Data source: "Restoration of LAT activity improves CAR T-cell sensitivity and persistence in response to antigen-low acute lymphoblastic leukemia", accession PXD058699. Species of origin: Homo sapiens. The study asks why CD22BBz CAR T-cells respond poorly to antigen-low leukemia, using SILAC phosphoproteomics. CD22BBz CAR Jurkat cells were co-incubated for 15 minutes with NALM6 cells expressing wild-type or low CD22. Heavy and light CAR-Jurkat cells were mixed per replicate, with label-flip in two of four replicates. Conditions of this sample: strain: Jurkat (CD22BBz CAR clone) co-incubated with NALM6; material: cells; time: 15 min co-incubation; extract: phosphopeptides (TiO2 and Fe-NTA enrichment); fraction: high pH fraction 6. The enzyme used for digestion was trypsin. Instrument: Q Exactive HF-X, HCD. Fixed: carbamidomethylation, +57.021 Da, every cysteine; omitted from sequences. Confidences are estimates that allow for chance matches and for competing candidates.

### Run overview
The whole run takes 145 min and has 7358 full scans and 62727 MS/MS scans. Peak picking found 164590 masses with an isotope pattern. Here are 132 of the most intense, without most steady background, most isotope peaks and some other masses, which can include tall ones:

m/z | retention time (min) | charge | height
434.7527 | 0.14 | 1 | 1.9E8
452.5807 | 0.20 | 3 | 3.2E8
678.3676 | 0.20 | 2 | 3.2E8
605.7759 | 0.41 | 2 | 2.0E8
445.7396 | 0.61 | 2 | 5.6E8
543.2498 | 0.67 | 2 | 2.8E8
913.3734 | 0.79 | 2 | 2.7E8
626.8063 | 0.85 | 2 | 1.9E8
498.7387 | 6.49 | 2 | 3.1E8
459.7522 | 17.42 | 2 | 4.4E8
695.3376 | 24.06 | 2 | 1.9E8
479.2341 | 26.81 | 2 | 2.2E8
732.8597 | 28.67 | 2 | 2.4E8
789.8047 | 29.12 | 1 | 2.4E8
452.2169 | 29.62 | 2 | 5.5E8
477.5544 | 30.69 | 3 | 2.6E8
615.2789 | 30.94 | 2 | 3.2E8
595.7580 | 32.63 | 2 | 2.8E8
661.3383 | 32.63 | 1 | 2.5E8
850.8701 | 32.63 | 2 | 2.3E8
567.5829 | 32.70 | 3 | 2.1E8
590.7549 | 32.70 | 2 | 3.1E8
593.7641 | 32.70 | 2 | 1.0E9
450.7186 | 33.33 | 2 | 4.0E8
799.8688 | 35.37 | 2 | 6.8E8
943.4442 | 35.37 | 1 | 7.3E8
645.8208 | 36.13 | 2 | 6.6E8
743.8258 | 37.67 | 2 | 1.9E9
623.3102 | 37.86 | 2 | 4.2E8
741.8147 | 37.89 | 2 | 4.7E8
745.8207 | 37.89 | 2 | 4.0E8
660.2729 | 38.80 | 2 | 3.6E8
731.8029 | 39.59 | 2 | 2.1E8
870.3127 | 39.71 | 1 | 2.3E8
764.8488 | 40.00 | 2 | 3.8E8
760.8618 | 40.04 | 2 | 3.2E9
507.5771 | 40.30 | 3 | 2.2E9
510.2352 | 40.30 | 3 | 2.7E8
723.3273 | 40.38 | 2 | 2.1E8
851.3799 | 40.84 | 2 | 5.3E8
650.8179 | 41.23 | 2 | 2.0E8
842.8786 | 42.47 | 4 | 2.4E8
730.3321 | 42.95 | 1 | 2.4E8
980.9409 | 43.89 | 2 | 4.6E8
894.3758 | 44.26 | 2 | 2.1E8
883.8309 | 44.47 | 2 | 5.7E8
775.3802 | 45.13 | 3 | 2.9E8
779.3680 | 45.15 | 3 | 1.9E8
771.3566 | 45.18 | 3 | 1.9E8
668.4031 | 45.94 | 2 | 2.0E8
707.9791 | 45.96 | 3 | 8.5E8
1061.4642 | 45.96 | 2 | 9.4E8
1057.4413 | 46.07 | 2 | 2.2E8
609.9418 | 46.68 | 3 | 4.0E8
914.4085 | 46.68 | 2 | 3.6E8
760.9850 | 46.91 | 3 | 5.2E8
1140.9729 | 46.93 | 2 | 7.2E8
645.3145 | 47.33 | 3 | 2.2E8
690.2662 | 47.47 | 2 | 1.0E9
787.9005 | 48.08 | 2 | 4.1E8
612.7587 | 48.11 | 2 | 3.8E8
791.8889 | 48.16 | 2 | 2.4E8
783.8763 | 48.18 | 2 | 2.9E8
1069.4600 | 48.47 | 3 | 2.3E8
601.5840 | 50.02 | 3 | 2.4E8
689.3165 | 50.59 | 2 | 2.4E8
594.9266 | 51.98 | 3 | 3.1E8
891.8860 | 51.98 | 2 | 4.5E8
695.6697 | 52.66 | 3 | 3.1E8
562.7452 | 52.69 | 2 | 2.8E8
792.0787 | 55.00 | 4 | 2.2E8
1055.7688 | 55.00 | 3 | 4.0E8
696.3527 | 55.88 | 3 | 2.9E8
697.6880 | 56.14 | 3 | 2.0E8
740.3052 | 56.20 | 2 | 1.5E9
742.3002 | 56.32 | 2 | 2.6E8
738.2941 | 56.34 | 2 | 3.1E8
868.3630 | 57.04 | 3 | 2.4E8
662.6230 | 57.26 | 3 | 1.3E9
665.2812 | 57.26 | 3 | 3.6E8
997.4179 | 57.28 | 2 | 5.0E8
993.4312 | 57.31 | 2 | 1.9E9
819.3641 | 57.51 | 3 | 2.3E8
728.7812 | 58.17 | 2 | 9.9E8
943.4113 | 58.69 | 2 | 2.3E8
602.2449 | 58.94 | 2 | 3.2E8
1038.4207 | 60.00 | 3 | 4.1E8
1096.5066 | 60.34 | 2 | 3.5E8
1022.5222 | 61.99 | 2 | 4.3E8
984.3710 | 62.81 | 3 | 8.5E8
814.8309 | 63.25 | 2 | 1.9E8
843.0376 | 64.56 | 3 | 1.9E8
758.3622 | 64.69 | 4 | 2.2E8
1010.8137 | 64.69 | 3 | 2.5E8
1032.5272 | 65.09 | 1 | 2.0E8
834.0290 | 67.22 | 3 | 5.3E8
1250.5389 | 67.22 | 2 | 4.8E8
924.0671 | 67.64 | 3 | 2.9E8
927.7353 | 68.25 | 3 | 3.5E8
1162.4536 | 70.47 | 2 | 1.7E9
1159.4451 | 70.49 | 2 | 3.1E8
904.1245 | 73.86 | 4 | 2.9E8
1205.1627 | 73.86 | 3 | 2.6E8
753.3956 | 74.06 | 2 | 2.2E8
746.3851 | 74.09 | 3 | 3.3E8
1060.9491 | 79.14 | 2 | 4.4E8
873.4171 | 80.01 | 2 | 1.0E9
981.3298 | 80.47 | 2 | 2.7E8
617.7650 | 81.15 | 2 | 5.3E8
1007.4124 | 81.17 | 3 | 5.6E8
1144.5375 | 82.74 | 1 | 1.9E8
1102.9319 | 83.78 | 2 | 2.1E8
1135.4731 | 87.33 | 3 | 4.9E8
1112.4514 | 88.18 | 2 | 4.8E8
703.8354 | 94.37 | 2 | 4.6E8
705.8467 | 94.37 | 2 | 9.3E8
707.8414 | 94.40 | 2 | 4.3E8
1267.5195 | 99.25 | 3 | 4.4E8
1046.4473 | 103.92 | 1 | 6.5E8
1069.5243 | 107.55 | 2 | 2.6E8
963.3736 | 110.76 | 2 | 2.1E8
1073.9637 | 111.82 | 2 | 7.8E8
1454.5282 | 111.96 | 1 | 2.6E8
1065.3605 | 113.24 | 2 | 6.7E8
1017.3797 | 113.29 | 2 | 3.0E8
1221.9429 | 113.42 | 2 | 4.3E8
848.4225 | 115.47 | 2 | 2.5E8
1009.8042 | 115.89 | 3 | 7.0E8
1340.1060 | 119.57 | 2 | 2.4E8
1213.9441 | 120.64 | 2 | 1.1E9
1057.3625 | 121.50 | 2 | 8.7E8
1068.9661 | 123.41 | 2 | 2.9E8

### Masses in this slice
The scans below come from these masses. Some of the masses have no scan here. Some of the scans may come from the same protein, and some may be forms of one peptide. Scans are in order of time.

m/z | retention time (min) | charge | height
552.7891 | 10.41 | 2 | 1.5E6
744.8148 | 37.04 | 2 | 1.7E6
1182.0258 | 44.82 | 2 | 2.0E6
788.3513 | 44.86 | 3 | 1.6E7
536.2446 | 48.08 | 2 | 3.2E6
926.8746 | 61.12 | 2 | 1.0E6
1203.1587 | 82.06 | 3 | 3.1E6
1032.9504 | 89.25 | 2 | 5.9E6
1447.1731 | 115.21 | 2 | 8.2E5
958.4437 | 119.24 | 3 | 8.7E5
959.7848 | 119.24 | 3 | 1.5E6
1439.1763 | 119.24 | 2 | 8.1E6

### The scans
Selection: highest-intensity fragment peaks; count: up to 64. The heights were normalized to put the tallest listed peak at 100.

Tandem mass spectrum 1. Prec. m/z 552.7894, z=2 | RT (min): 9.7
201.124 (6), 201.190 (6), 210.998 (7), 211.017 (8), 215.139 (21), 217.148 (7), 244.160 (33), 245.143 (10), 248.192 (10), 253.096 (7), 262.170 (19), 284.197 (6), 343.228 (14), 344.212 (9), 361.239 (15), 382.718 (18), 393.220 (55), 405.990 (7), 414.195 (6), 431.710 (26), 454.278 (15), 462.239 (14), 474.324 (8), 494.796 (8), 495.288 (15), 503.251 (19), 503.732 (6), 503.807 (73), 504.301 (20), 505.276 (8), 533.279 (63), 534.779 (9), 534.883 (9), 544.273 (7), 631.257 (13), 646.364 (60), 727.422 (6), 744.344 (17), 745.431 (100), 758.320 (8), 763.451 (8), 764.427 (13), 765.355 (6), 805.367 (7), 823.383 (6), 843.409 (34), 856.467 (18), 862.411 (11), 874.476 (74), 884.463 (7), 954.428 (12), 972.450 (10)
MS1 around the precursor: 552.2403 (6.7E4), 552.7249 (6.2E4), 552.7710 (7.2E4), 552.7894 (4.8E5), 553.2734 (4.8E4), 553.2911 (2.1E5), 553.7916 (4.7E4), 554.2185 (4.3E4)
Fragment matches:
393.220	y3 +PDR[Label:13C(6)]
631.257	y5 +AS[Phospho]
744.344	y6 +L
843.409	y7 +V
972.450	y8 +E
262.170	b2 +K[Label:2H(4)]E
361.239	b3 +V
474.324	b4 +L
462.239	y4-H3PO4
533.279	y5-H3PO4
646.364	y6-H3PO4
745.431	y7-H3PO4
874.476	y8-H3PO4
244.160	b2-H2O
245.143	b2-NH3
343.228	b3-H2O
344.212	b3-NH3
503.807	prec-H3PO4^2
544.273	prec-NH3^2
284.197	internal VLA
Match: K[Label:2H(4)]EVLAS[Phospho]PDR[Label:13C(6)]
Match probability: 99%

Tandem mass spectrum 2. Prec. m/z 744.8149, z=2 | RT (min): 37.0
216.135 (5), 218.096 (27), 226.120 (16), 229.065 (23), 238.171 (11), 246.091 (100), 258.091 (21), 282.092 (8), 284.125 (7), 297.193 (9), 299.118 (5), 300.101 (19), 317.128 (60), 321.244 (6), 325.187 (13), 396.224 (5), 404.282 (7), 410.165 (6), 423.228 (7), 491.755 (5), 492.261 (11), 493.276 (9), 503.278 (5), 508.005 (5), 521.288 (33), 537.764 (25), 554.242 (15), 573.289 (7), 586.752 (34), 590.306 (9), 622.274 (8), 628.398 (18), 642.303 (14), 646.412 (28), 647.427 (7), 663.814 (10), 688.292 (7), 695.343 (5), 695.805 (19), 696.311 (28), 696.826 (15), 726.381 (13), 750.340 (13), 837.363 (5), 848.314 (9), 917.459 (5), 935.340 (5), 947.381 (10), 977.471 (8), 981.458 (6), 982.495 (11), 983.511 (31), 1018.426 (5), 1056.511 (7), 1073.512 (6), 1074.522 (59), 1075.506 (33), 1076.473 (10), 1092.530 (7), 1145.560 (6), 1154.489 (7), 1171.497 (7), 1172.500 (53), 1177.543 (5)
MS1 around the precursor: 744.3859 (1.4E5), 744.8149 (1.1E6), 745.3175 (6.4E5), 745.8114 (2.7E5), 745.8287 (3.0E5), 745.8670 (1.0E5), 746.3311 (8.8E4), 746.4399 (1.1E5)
Fragment matches:
238.171	y2 +SK[Label:2H(4)]
521.288	y5 +PGE
688.292	y6 +S[Phospho]
848.314	y7 +C
947.381	y8 +V
1018.426	y9 +A
1172.500	y11 +PG
586.752	y11^2
622.274	y12^2 +A
246.091	b2 +NM
317.128	b3 +A
503.278	y5-H2O
590.306	y6-H3PO4
750.340	y7-H3PO4
977.471	y10-H3PO4
1074.522	y11-H3PO4
1154.489	y11-H2O
537.764	y11-H3PO4^2
1145.560	y12-H3PO4
573.289	y12-H3PO4^2
229.065	b2-NH3
299.118	b3-H2O
300.101	b3-NH3
218.096	a2
226.120	internal APG
284.125	internal PGE
325.187	internal PGAV
Match: NMAPGAVCS[Phospho]PGESK[Label:2H(4)]
Match probability: 99%

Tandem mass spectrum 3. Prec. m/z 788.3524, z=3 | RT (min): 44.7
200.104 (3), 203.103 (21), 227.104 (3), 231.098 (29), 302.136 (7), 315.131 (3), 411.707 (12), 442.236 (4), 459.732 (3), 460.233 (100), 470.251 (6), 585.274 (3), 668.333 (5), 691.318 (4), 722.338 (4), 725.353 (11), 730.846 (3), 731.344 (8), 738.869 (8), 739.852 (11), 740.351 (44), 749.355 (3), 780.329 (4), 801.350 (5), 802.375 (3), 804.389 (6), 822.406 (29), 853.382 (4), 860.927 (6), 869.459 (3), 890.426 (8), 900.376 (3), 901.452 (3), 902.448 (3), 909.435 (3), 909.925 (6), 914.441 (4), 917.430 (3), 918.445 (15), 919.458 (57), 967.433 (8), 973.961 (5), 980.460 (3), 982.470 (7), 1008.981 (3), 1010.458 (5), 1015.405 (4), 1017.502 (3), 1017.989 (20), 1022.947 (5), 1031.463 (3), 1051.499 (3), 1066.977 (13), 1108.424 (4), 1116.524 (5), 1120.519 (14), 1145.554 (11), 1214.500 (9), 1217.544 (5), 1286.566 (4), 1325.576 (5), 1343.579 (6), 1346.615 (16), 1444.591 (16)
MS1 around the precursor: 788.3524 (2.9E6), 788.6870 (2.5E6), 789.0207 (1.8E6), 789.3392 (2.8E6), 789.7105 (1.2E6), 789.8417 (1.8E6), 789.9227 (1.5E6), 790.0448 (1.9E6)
Fragment matches:
442.236	y4
668.333	y6 +PE
725.353	y7 +G
822.406	y8 +P
411.707	y8^2
919.458	y9 +P
460.233	y9^2
1145.554	y11 +PE
853.382	y15^2
909.925	y16^2 +L
967.433	y17^2 +D
1031.463	y18^2 +Q
1066.977	y19^2 +A
231.098	b2 +TE
302.136	b3 +A
980.460	b8
1051.499	b9 +A
1444.591	b12 +S[Phospho]PE
804.389	y8-H2O
901.452	y9-H2O
860.927	y16-H3PO4^2
918.445	y17-H3PO4^2
982.470	y18-H3PO4^2
1022.947	y18-NH3^2
1017.989	y19-H3PO4^2
1120.519	b10-H3PO4
1346.615	b12-H3PO4
722.338	b13-H3PO4^2
203.103	a2
200.104	internal AQ
227.104	internal PE
315.131	internal AQD
902.448	y9-H2O+i
Match: TEAQDLCR[Label:13C(6)]AS[Phospho]PEPPGPESSSR[Label:13C(6)]
Match probability: 99%

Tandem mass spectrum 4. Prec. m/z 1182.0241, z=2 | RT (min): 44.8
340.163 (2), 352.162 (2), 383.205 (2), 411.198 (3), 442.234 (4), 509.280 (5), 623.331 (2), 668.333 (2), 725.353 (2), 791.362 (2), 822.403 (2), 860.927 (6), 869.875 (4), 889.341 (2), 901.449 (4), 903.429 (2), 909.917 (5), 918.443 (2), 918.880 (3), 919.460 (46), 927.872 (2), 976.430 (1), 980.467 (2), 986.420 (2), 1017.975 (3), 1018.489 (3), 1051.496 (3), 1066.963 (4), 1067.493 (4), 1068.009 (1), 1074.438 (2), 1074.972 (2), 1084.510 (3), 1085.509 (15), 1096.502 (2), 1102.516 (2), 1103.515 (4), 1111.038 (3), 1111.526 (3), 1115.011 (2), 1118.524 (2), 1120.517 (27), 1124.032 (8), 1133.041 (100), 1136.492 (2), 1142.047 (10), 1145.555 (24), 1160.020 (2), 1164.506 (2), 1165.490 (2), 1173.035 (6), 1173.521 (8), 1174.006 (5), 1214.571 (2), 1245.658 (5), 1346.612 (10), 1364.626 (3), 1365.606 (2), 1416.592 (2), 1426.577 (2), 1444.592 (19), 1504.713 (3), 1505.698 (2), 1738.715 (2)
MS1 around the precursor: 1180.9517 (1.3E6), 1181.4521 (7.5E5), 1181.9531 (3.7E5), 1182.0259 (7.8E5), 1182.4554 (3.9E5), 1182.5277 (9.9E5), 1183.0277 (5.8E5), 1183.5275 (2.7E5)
Same neutral mass as scan 3, in a different charge state and at about the same time. Recurring here: that scan's b12, y4, y6, y7, y8, y9, y11 and y16^2.
Fragment matches:
442.234	y4
668.333	y6 +PE
725.353	y7 +G
822.403	y8 +P
919.460	y9 +P
1145.555	y11 +PE
909.917	y16^2
980.467	b8
1051.496	b9 +A
1444.592	b12 +S[Phospho]PE
901.449	y9-H2O
1214.571	y12-H3PO4
860.927	y16-H3PO4^2
918.443	y17-H3PO4^2
1120.517	b10-H3PO4
1346.612	b12-H3PO4
1426.577	b12-H2O
1416.592	a12
1133.041	prec-H3PO4^2
1173.521	prec-NH3^2
Match: TEAQDLCR[Label:13C(6)]AS[Phospho]PEPPGPESSSR[Label:13C(6)]
Match probability: 99%

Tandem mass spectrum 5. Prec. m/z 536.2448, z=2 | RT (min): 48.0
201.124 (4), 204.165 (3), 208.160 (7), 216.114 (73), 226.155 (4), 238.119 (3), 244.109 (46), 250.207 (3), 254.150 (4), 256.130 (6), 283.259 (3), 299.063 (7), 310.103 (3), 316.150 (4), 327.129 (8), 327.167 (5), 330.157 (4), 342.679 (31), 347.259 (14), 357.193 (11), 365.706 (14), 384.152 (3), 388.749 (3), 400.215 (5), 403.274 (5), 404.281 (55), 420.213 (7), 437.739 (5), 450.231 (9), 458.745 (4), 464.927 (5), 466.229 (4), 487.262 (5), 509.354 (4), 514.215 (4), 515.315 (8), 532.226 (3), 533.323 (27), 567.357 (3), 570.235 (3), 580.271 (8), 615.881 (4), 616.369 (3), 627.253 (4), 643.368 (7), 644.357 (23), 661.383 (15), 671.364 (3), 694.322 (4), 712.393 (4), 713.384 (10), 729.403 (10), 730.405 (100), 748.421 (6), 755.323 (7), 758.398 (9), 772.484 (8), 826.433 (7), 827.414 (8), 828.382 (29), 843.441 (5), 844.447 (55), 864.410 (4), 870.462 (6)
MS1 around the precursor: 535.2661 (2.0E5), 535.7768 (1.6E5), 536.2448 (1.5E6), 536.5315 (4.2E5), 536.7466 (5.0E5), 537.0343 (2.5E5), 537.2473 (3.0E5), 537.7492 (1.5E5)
Fragment matches:
250.207	y2 +VK[Label:2H(4)]
347.259	y3 +P
404.281	y4 +G
533.323	y5 +E
661.383	y6 +Q
828.382	y7 +S[Phospho]
244.109	b2 +GW
515.315	y5-H2O
643.368	y6-H2O
644.357	y6-NH3
730.405	y7-H3PO4
365.706	y7-H3PO4^2
458.745	y8-H3PO4^2
570.235	b5-H3PO4
627.253	b6-H3PO4
216.114	a2
254.150	internal GPV
Match: GWS[Phospho]QEGPVK[Label:2H(4)]
Match probability: 99%

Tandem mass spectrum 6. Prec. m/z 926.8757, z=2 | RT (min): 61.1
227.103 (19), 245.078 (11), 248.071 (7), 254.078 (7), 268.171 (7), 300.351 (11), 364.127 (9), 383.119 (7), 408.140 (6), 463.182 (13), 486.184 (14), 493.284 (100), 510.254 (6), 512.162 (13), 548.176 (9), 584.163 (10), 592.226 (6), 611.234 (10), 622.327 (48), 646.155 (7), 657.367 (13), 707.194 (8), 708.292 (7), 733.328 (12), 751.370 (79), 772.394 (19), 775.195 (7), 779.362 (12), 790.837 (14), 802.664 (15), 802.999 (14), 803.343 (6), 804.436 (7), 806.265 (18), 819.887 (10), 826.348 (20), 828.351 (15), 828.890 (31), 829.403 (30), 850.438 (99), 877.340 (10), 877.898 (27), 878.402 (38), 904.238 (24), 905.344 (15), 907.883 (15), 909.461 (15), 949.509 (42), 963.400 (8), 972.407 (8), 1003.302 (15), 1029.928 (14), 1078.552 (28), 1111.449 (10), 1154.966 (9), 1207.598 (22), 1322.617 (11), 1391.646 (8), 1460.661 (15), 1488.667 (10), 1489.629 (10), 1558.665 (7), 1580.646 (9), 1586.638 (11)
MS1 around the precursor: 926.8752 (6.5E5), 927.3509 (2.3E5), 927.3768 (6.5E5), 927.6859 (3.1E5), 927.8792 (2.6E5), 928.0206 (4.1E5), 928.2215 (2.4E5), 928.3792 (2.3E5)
Fragment matches:
268.171	y2 +SR[Label:13C(6)]
493.284	y4 +PQ
622.327	y5 +E
751.370	y6 +E
850.438	y7 +V
949.509	y8 +V
1078.552	y9 +E
1207.598	y10 +E
1322.617	y11 +D
1489.629	y12 +S[Phospho]
877.340	y14^2 +PS[Phospho]
364.127	b3 +VPS[Phospho]
646.155	b5 +S[Phospho]D
775.195	b6 +E
904.238	b7 +E
1003.302	b8 +V
1391.646	y12-H3PO4
828.351	y14-H3PO4^2
548.176	b5-H3PO4
806.265	b7-H3PO4
227.103	internal EP
245.078	internal DE
Match: VPS[Phospho]S[Phospho]DEEVVEEPQSR[Label:13C(6)]
Match probability: 99%

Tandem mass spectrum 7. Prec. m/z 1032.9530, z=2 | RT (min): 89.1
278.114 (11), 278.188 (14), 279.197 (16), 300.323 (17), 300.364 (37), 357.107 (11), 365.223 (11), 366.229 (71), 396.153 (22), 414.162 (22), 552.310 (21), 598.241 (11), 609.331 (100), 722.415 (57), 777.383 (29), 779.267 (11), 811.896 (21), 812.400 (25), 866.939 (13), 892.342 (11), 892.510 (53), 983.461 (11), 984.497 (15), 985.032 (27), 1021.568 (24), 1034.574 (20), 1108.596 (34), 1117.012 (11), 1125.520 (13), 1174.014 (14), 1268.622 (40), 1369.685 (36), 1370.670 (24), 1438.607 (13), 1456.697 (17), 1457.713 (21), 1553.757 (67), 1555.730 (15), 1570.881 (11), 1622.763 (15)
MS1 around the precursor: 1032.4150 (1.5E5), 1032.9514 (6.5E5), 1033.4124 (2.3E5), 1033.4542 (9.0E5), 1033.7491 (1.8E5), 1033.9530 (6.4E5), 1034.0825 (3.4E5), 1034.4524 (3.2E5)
Fragment matches:
279.197	y2 +QK[Label:2H(4)]
366.229	y3 +S
552.310	y4 +W
609.331	y5 +G
722.415	y6 +L
1021.568	y9 +EGL
1108.596	y10 +S
1268.622	y11 +C
1369.685	y12 +T
1456.697	y13 +S
1553.757	y14 +P
777.383	y14^2
811.896	y15-H3PO4^2
414.162	b4-H3PO4
598.241	b6-H3PO4
779.267	b7-H2O
812.400	y15-H3PO4^2+i
1457.713	y13+i
Match: DTQS[Phospho]PSTCSEGLLGWSQK[Label:2H(4)]
Match probability: 98%

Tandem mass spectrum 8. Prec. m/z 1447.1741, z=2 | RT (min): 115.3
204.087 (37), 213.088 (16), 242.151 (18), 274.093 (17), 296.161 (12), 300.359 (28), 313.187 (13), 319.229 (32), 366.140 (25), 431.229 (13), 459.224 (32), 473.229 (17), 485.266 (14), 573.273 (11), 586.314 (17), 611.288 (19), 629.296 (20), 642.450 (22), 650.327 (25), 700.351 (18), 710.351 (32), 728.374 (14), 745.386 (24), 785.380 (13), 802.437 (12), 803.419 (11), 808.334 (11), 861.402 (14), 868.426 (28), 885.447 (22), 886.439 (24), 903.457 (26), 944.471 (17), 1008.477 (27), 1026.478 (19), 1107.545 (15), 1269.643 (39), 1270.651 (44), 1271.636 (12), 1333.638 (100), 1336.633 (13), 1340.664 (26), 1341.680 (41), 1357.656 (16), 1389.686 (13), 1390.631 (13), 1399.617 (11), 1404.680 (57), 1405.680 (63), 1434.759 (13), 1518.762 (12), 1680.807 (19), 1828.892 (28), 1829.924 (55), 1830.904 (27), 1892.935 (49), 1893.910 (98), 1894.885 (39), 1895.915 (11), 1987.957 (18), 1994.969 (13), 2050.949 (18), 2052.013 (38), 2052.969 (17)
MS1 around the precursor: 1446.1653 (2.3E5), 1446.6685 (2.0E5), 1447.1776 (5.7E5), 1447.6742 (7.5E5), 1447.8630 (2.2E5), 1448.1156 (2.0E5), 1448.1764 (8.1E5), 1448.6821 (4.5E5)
Fragment matches:
485.266	y4
586.314	y5 +T
861.402	y7 +M[Oxidation]Q
1008.477	y8 +F
1107.545	y9 +V
1333.638	y11 +PE
1404.680	y12 +A
1680.807	y14 +YI
2050.949	y18
242.151	b2 +QL
313.187	b3 +A
1269.643	y11-CH4SO
296.161	b3-NH3
459.224	b4-NH3
745.386	b7-H3PO4
903.457	b9-H3PO4
1270.651	y11-CH4SO+i
1405.680	y12+i
Match: QLAYS[Phospho]TVGTPDYIAPEVFM[Oxidation]QTGYNK[Label:2H(4)]
Match probability: 45%
Runners-up: QLAYST[Phospho]VGTPDYIAPEVFM[Oxidation]QTGYNK[Label:2H(4)] (40%); QLAYSTVGT[Phospho]PDYIAPEVFM[Oxidation]QTGYNK[Label:2H(4)] (15%)
The site of the modification is ambiguous.

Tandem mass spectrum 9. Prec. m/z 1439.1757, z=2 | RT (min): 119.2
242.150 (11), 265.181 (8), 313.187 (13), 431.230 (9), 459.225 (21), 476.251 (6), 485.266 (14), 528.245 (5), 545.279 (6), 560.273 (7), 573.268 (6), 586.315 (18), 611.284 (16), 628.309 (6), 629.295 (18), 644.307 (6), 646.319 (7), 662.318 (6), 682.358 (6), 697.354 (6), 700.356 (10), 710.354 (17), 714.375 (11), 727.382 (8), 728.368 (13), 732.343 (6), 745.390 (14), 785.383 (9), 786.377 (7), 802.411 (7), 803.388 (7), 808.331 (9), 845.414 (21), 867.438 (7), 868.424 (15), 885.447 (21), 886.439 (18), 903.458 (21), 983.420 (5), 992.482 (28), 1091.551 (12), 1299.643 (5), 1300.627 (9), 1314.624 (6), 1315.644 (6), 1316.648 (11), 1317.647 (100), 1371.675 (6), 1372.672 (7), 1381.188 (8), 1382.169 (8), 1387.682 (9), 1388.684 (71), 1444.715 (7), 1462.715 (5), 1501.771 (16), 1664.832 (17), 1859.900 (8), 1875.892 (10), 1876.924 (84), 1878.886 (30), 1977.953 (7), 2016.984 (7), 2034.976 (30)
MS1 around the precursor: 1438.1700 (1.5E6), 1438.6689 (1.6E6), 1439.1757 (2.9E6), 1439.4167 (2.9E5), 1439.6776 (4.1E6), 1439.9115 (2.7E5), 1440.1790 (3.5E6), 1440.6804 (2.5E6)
Fragment matches:
265.181	y2 +NK[Label:2H(4)]
485.266	y4 +GY
586.315	y5 +T
714.375	y6 +Q
845.414	y7 +M
992.482	y8 +F
1091.551	y9 +V
1317.647	y11 +PE
1388.684	y12 +A
1501.771	y13 +I
1664.832	y14 +Y
1876.924	y16 +PD
1977.953	y17 +T
2034.976	y18 +G
242.150	b2 +QL
313.187	b3 +A
476.251	b4 +Y
697.354	y6-NH3
1299.643	y11-H2O
1300.627	y11-NH3
1859.900	y16-NH3
2016.984	y18-H2O
459.225	b4-NH3
646.319	b6-H3PO4
745.390	b7-H3PO4
802.411	b8-H3PO4
903.458	b9-H3PO4
983.420	b9-H2O
1462.715	b14-H3PO4
560.273	internal PDYIA
732.343	internal PEVFMQ
Match: QLAYS[Phospho]TVGTPDYIAPEVFMQTGYNK[Label:2H(4)]
Match probability: 70%
Runners-up: QLAYST[Phospho]VGTPDYIAPEVFMQTGYNK[Label:2H(4)] (25%)
The site of the modification is ambiguous.

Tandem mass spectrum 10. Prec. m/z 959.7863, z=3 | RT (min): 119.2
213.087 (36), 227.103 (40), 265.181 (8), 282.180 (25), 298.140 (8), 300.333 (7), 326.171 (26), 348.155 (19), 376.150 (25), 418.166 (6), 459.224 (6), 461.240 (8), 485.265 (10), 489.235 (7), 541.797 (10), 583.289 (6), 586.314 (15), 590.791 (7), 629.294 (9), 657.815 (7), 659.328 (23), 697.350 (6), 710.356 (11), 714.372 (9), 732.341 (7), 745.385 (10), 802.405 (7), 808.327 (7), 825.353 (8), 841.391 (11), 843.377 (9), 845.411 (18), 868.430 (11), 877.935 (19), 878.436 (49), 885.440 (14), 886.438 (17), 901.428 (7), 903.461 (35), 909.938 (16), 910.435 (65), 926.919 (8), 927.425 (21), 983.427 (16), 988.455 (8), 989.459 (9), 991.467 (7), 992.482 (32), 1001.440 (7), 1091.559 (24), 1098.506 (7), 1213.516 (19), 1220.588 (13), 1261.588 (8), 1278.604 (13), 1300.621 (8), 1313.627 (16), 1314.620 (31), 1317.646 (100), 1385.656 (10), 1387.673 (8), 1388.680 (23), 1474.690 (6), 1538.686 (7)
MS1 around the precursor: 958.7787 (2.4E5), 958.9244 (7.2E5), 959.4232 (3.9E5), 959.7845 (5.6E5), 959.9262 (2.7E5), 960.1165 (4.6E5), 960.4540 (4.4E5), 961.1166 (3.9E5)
Fragment matches:
265.181	y2 +NK[Label:2H(4)]
485.265	y4 +GY
586.314	y5 +T
714.372	y6 +Q
845.411	y7 +M
992.482	y8 +F
1091.559	y9 +V
1220.588	y10 +E
1317.646	y11 +P
659.328	y11^2
1388.680	y12 +A
843.377	b7
1001.440	b9 +GT
1213.516	b11 +PD
697.350	y6-NH3
1300.621	y11-NH3
459.224	b4-NH3
745.385	b7-H3PO4
825.353	b7-H2O
802.405	b8-H3PO4
903.461	b9-H3PO4
983.427	b9-H2O
1278.604	b12-H3PO4
213.087	internal PD
227.103	internal PE
282.180	internal IAP
298.140	internal APE
326.171	internal PEV
376.150	internal PDY
489.235	internal PDYI
732.341	internal PEVFMQ
Match: QLAYS[Phospho]TVGTPDYIAPEVFMQTGYNK[Label:2H(4)]
Match probability: 85%
Runners-up: QLAYST[Phospho]VGTPDYIAPEVFMQTGYNK[Label:2H(4)] (10%)
The site of the modification is ambiguous.

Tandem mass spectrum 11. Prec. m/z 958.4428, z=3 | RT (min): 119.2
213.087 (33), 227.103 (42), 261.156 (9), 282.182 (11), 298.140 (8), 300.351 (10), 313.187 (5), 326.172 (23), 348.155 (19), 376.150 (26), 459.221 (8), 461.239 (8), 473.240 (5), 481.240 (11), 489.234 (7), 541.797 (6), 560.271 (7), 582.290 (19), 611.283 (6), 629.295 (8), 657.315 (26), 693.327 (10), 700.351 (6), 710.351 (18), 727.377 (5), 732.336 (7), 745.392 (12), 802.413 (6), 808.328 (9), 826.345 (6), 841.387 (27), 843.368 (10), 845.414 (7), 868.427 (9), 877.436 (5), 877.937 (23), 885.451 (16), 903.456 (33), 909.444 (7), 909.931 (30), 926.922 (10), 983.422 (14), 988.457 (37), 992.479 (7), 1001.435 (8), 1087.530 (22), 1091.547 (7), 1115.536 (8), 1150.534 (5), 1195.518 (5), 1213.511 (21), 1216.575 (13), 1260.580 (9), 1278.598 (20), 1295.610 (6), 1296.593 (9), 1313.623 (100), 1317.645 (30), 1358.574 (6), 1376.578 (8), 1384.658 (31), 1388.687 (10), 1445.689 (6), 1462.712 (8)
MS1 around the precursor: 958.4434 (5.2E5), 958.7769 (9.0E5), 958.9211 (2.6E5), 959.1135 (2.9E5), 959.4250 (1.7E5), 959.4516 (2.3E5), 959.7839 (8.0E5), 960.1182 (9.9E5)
Relative to scan 10, this peptide measures about 4.03 Da lighter. The peaks in common include scan 10's b7, b9 and b11. Shifted by that mass: scan 10's y2 to 261.156, y4 to 481.240, y5 to 582.290, y6 to 710.351, y7 to 841.387.
Fragment matches:
261.156	y2 +NK
481.240	y4 +GY
582.290	y5 +T
710.351	y6 +Q
841.387	y7 +M
988.457	y8 +F
1087.530	y9 +V
1216.575	y10 +E
1313.623	y11 +P
657.315	y11^2
1384.658	y12 +A
313.187	b3 +QLA
843.368	b7
1001.435	b9 +GT
1213.511	b11 +PD
1376.578	b12 +Y
693.327	y6-NH3
1295.610	y11-H2O
1296.593	y11-NH3
459.221	b4-NH3
745.392	b7-H3PO4
826.345	b7-NH3
802.413	b8-H3PO4
903.456	b9-H3PO4
983.422	b9-H2O
1115.536	b11-H3PO4
1278.598	b12-H3PO4
1358.574	b12-H2O
1462.712	b14-H3PO4
213.087	internal PD
227.103	internal PE
282.182	internal IAP
298.140	internal APE
326.172	internal PEV
376.150	internal PDY
473.240	internal PEVF
489.234	internal PDYI
560.271	internal PDYIA
732.336	internal PEVFMQ
Match: QLAYS[Phospho]TVGTPDYIAPEVFMQTGYNK
Match probability: 80%
Runners-up: QLAYST[Phospho]VGTPDYIAPEVFMQTGYNK (20%)
The site of the modification is ambiguous.

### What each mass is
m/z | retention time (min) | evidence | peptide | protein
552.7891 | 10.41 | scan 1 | K[Label:2H(4)]EVLAS[Phospho]PDR[Label:13C(6)] | TNKS1BP1
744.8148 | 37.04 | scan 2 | NMAPGAVCS[Phospho]PGESK[Label:2H(4)] | TNKS1BP1
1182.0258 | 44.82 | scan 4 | TEAQDLCR[Label:13C(6)]AS[Phospho]PEPPGPESSSR[Label:13C(6)] | TNKS1BP1
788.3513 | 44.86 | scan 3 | TEAQDLCR[Label:13C(6)]AS[Phospho]PEPPGPESSSR[Label:13C(6)] | TNKS1BP1
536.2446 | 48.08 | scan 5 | GWS[Phospho]QEGPVK[Label:2H(4)] | TNKS1BP1
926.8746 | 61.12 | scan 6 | VPS[Phospho]S[Phospho]DEEVVEEPQSR[Label:13C(6)] | TNKS1BP1
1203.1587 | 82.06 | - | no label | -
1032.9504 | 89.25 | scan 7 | DTQS[Phospho]PSTCSEGLLGWSQK[Label:2H(4)] | TNKS1BP1
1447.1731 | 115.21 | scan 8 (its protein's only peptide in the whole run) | QLAYS[Phospho]TVGTPDYIAPEVFM[Oxidation]QTGYNK[Label:2H(4)] (site uncertain) | STK38L (rests on one peptide)
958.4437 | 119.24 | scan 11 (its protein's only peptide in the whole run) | QLAYS[Phospho]TVGTPDYIAPEVFMQTGYNK (site uncertain) | STK38L (rests on one peptide)
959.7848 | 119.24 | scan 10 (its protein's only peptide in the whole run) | QLAYS[Phospho]TVGTPDYIAPEVFMQTGYNK[Label:2H(4)] (site uncertain) | STK38L (rests on one peptide)
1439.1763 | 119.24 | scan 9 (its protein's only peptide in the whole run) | QLAYS[Phospho]TVGTPDYIAPEVFMQTGYNK[Label:2H(4)] (site uncertain) | STK38L (rests on one peptide)

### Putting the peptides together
- Scans 1, 2, 3, 4, 5, 6 and 7: 6 peptides of 182 kDa tankyrase-1-binding protein (TNKS1BP1, Q9C0C2). These scans cover residues 173-181, 219-227, 663-683, 709-726, 1289-1302 and 1618-1632 of its 1729 residues.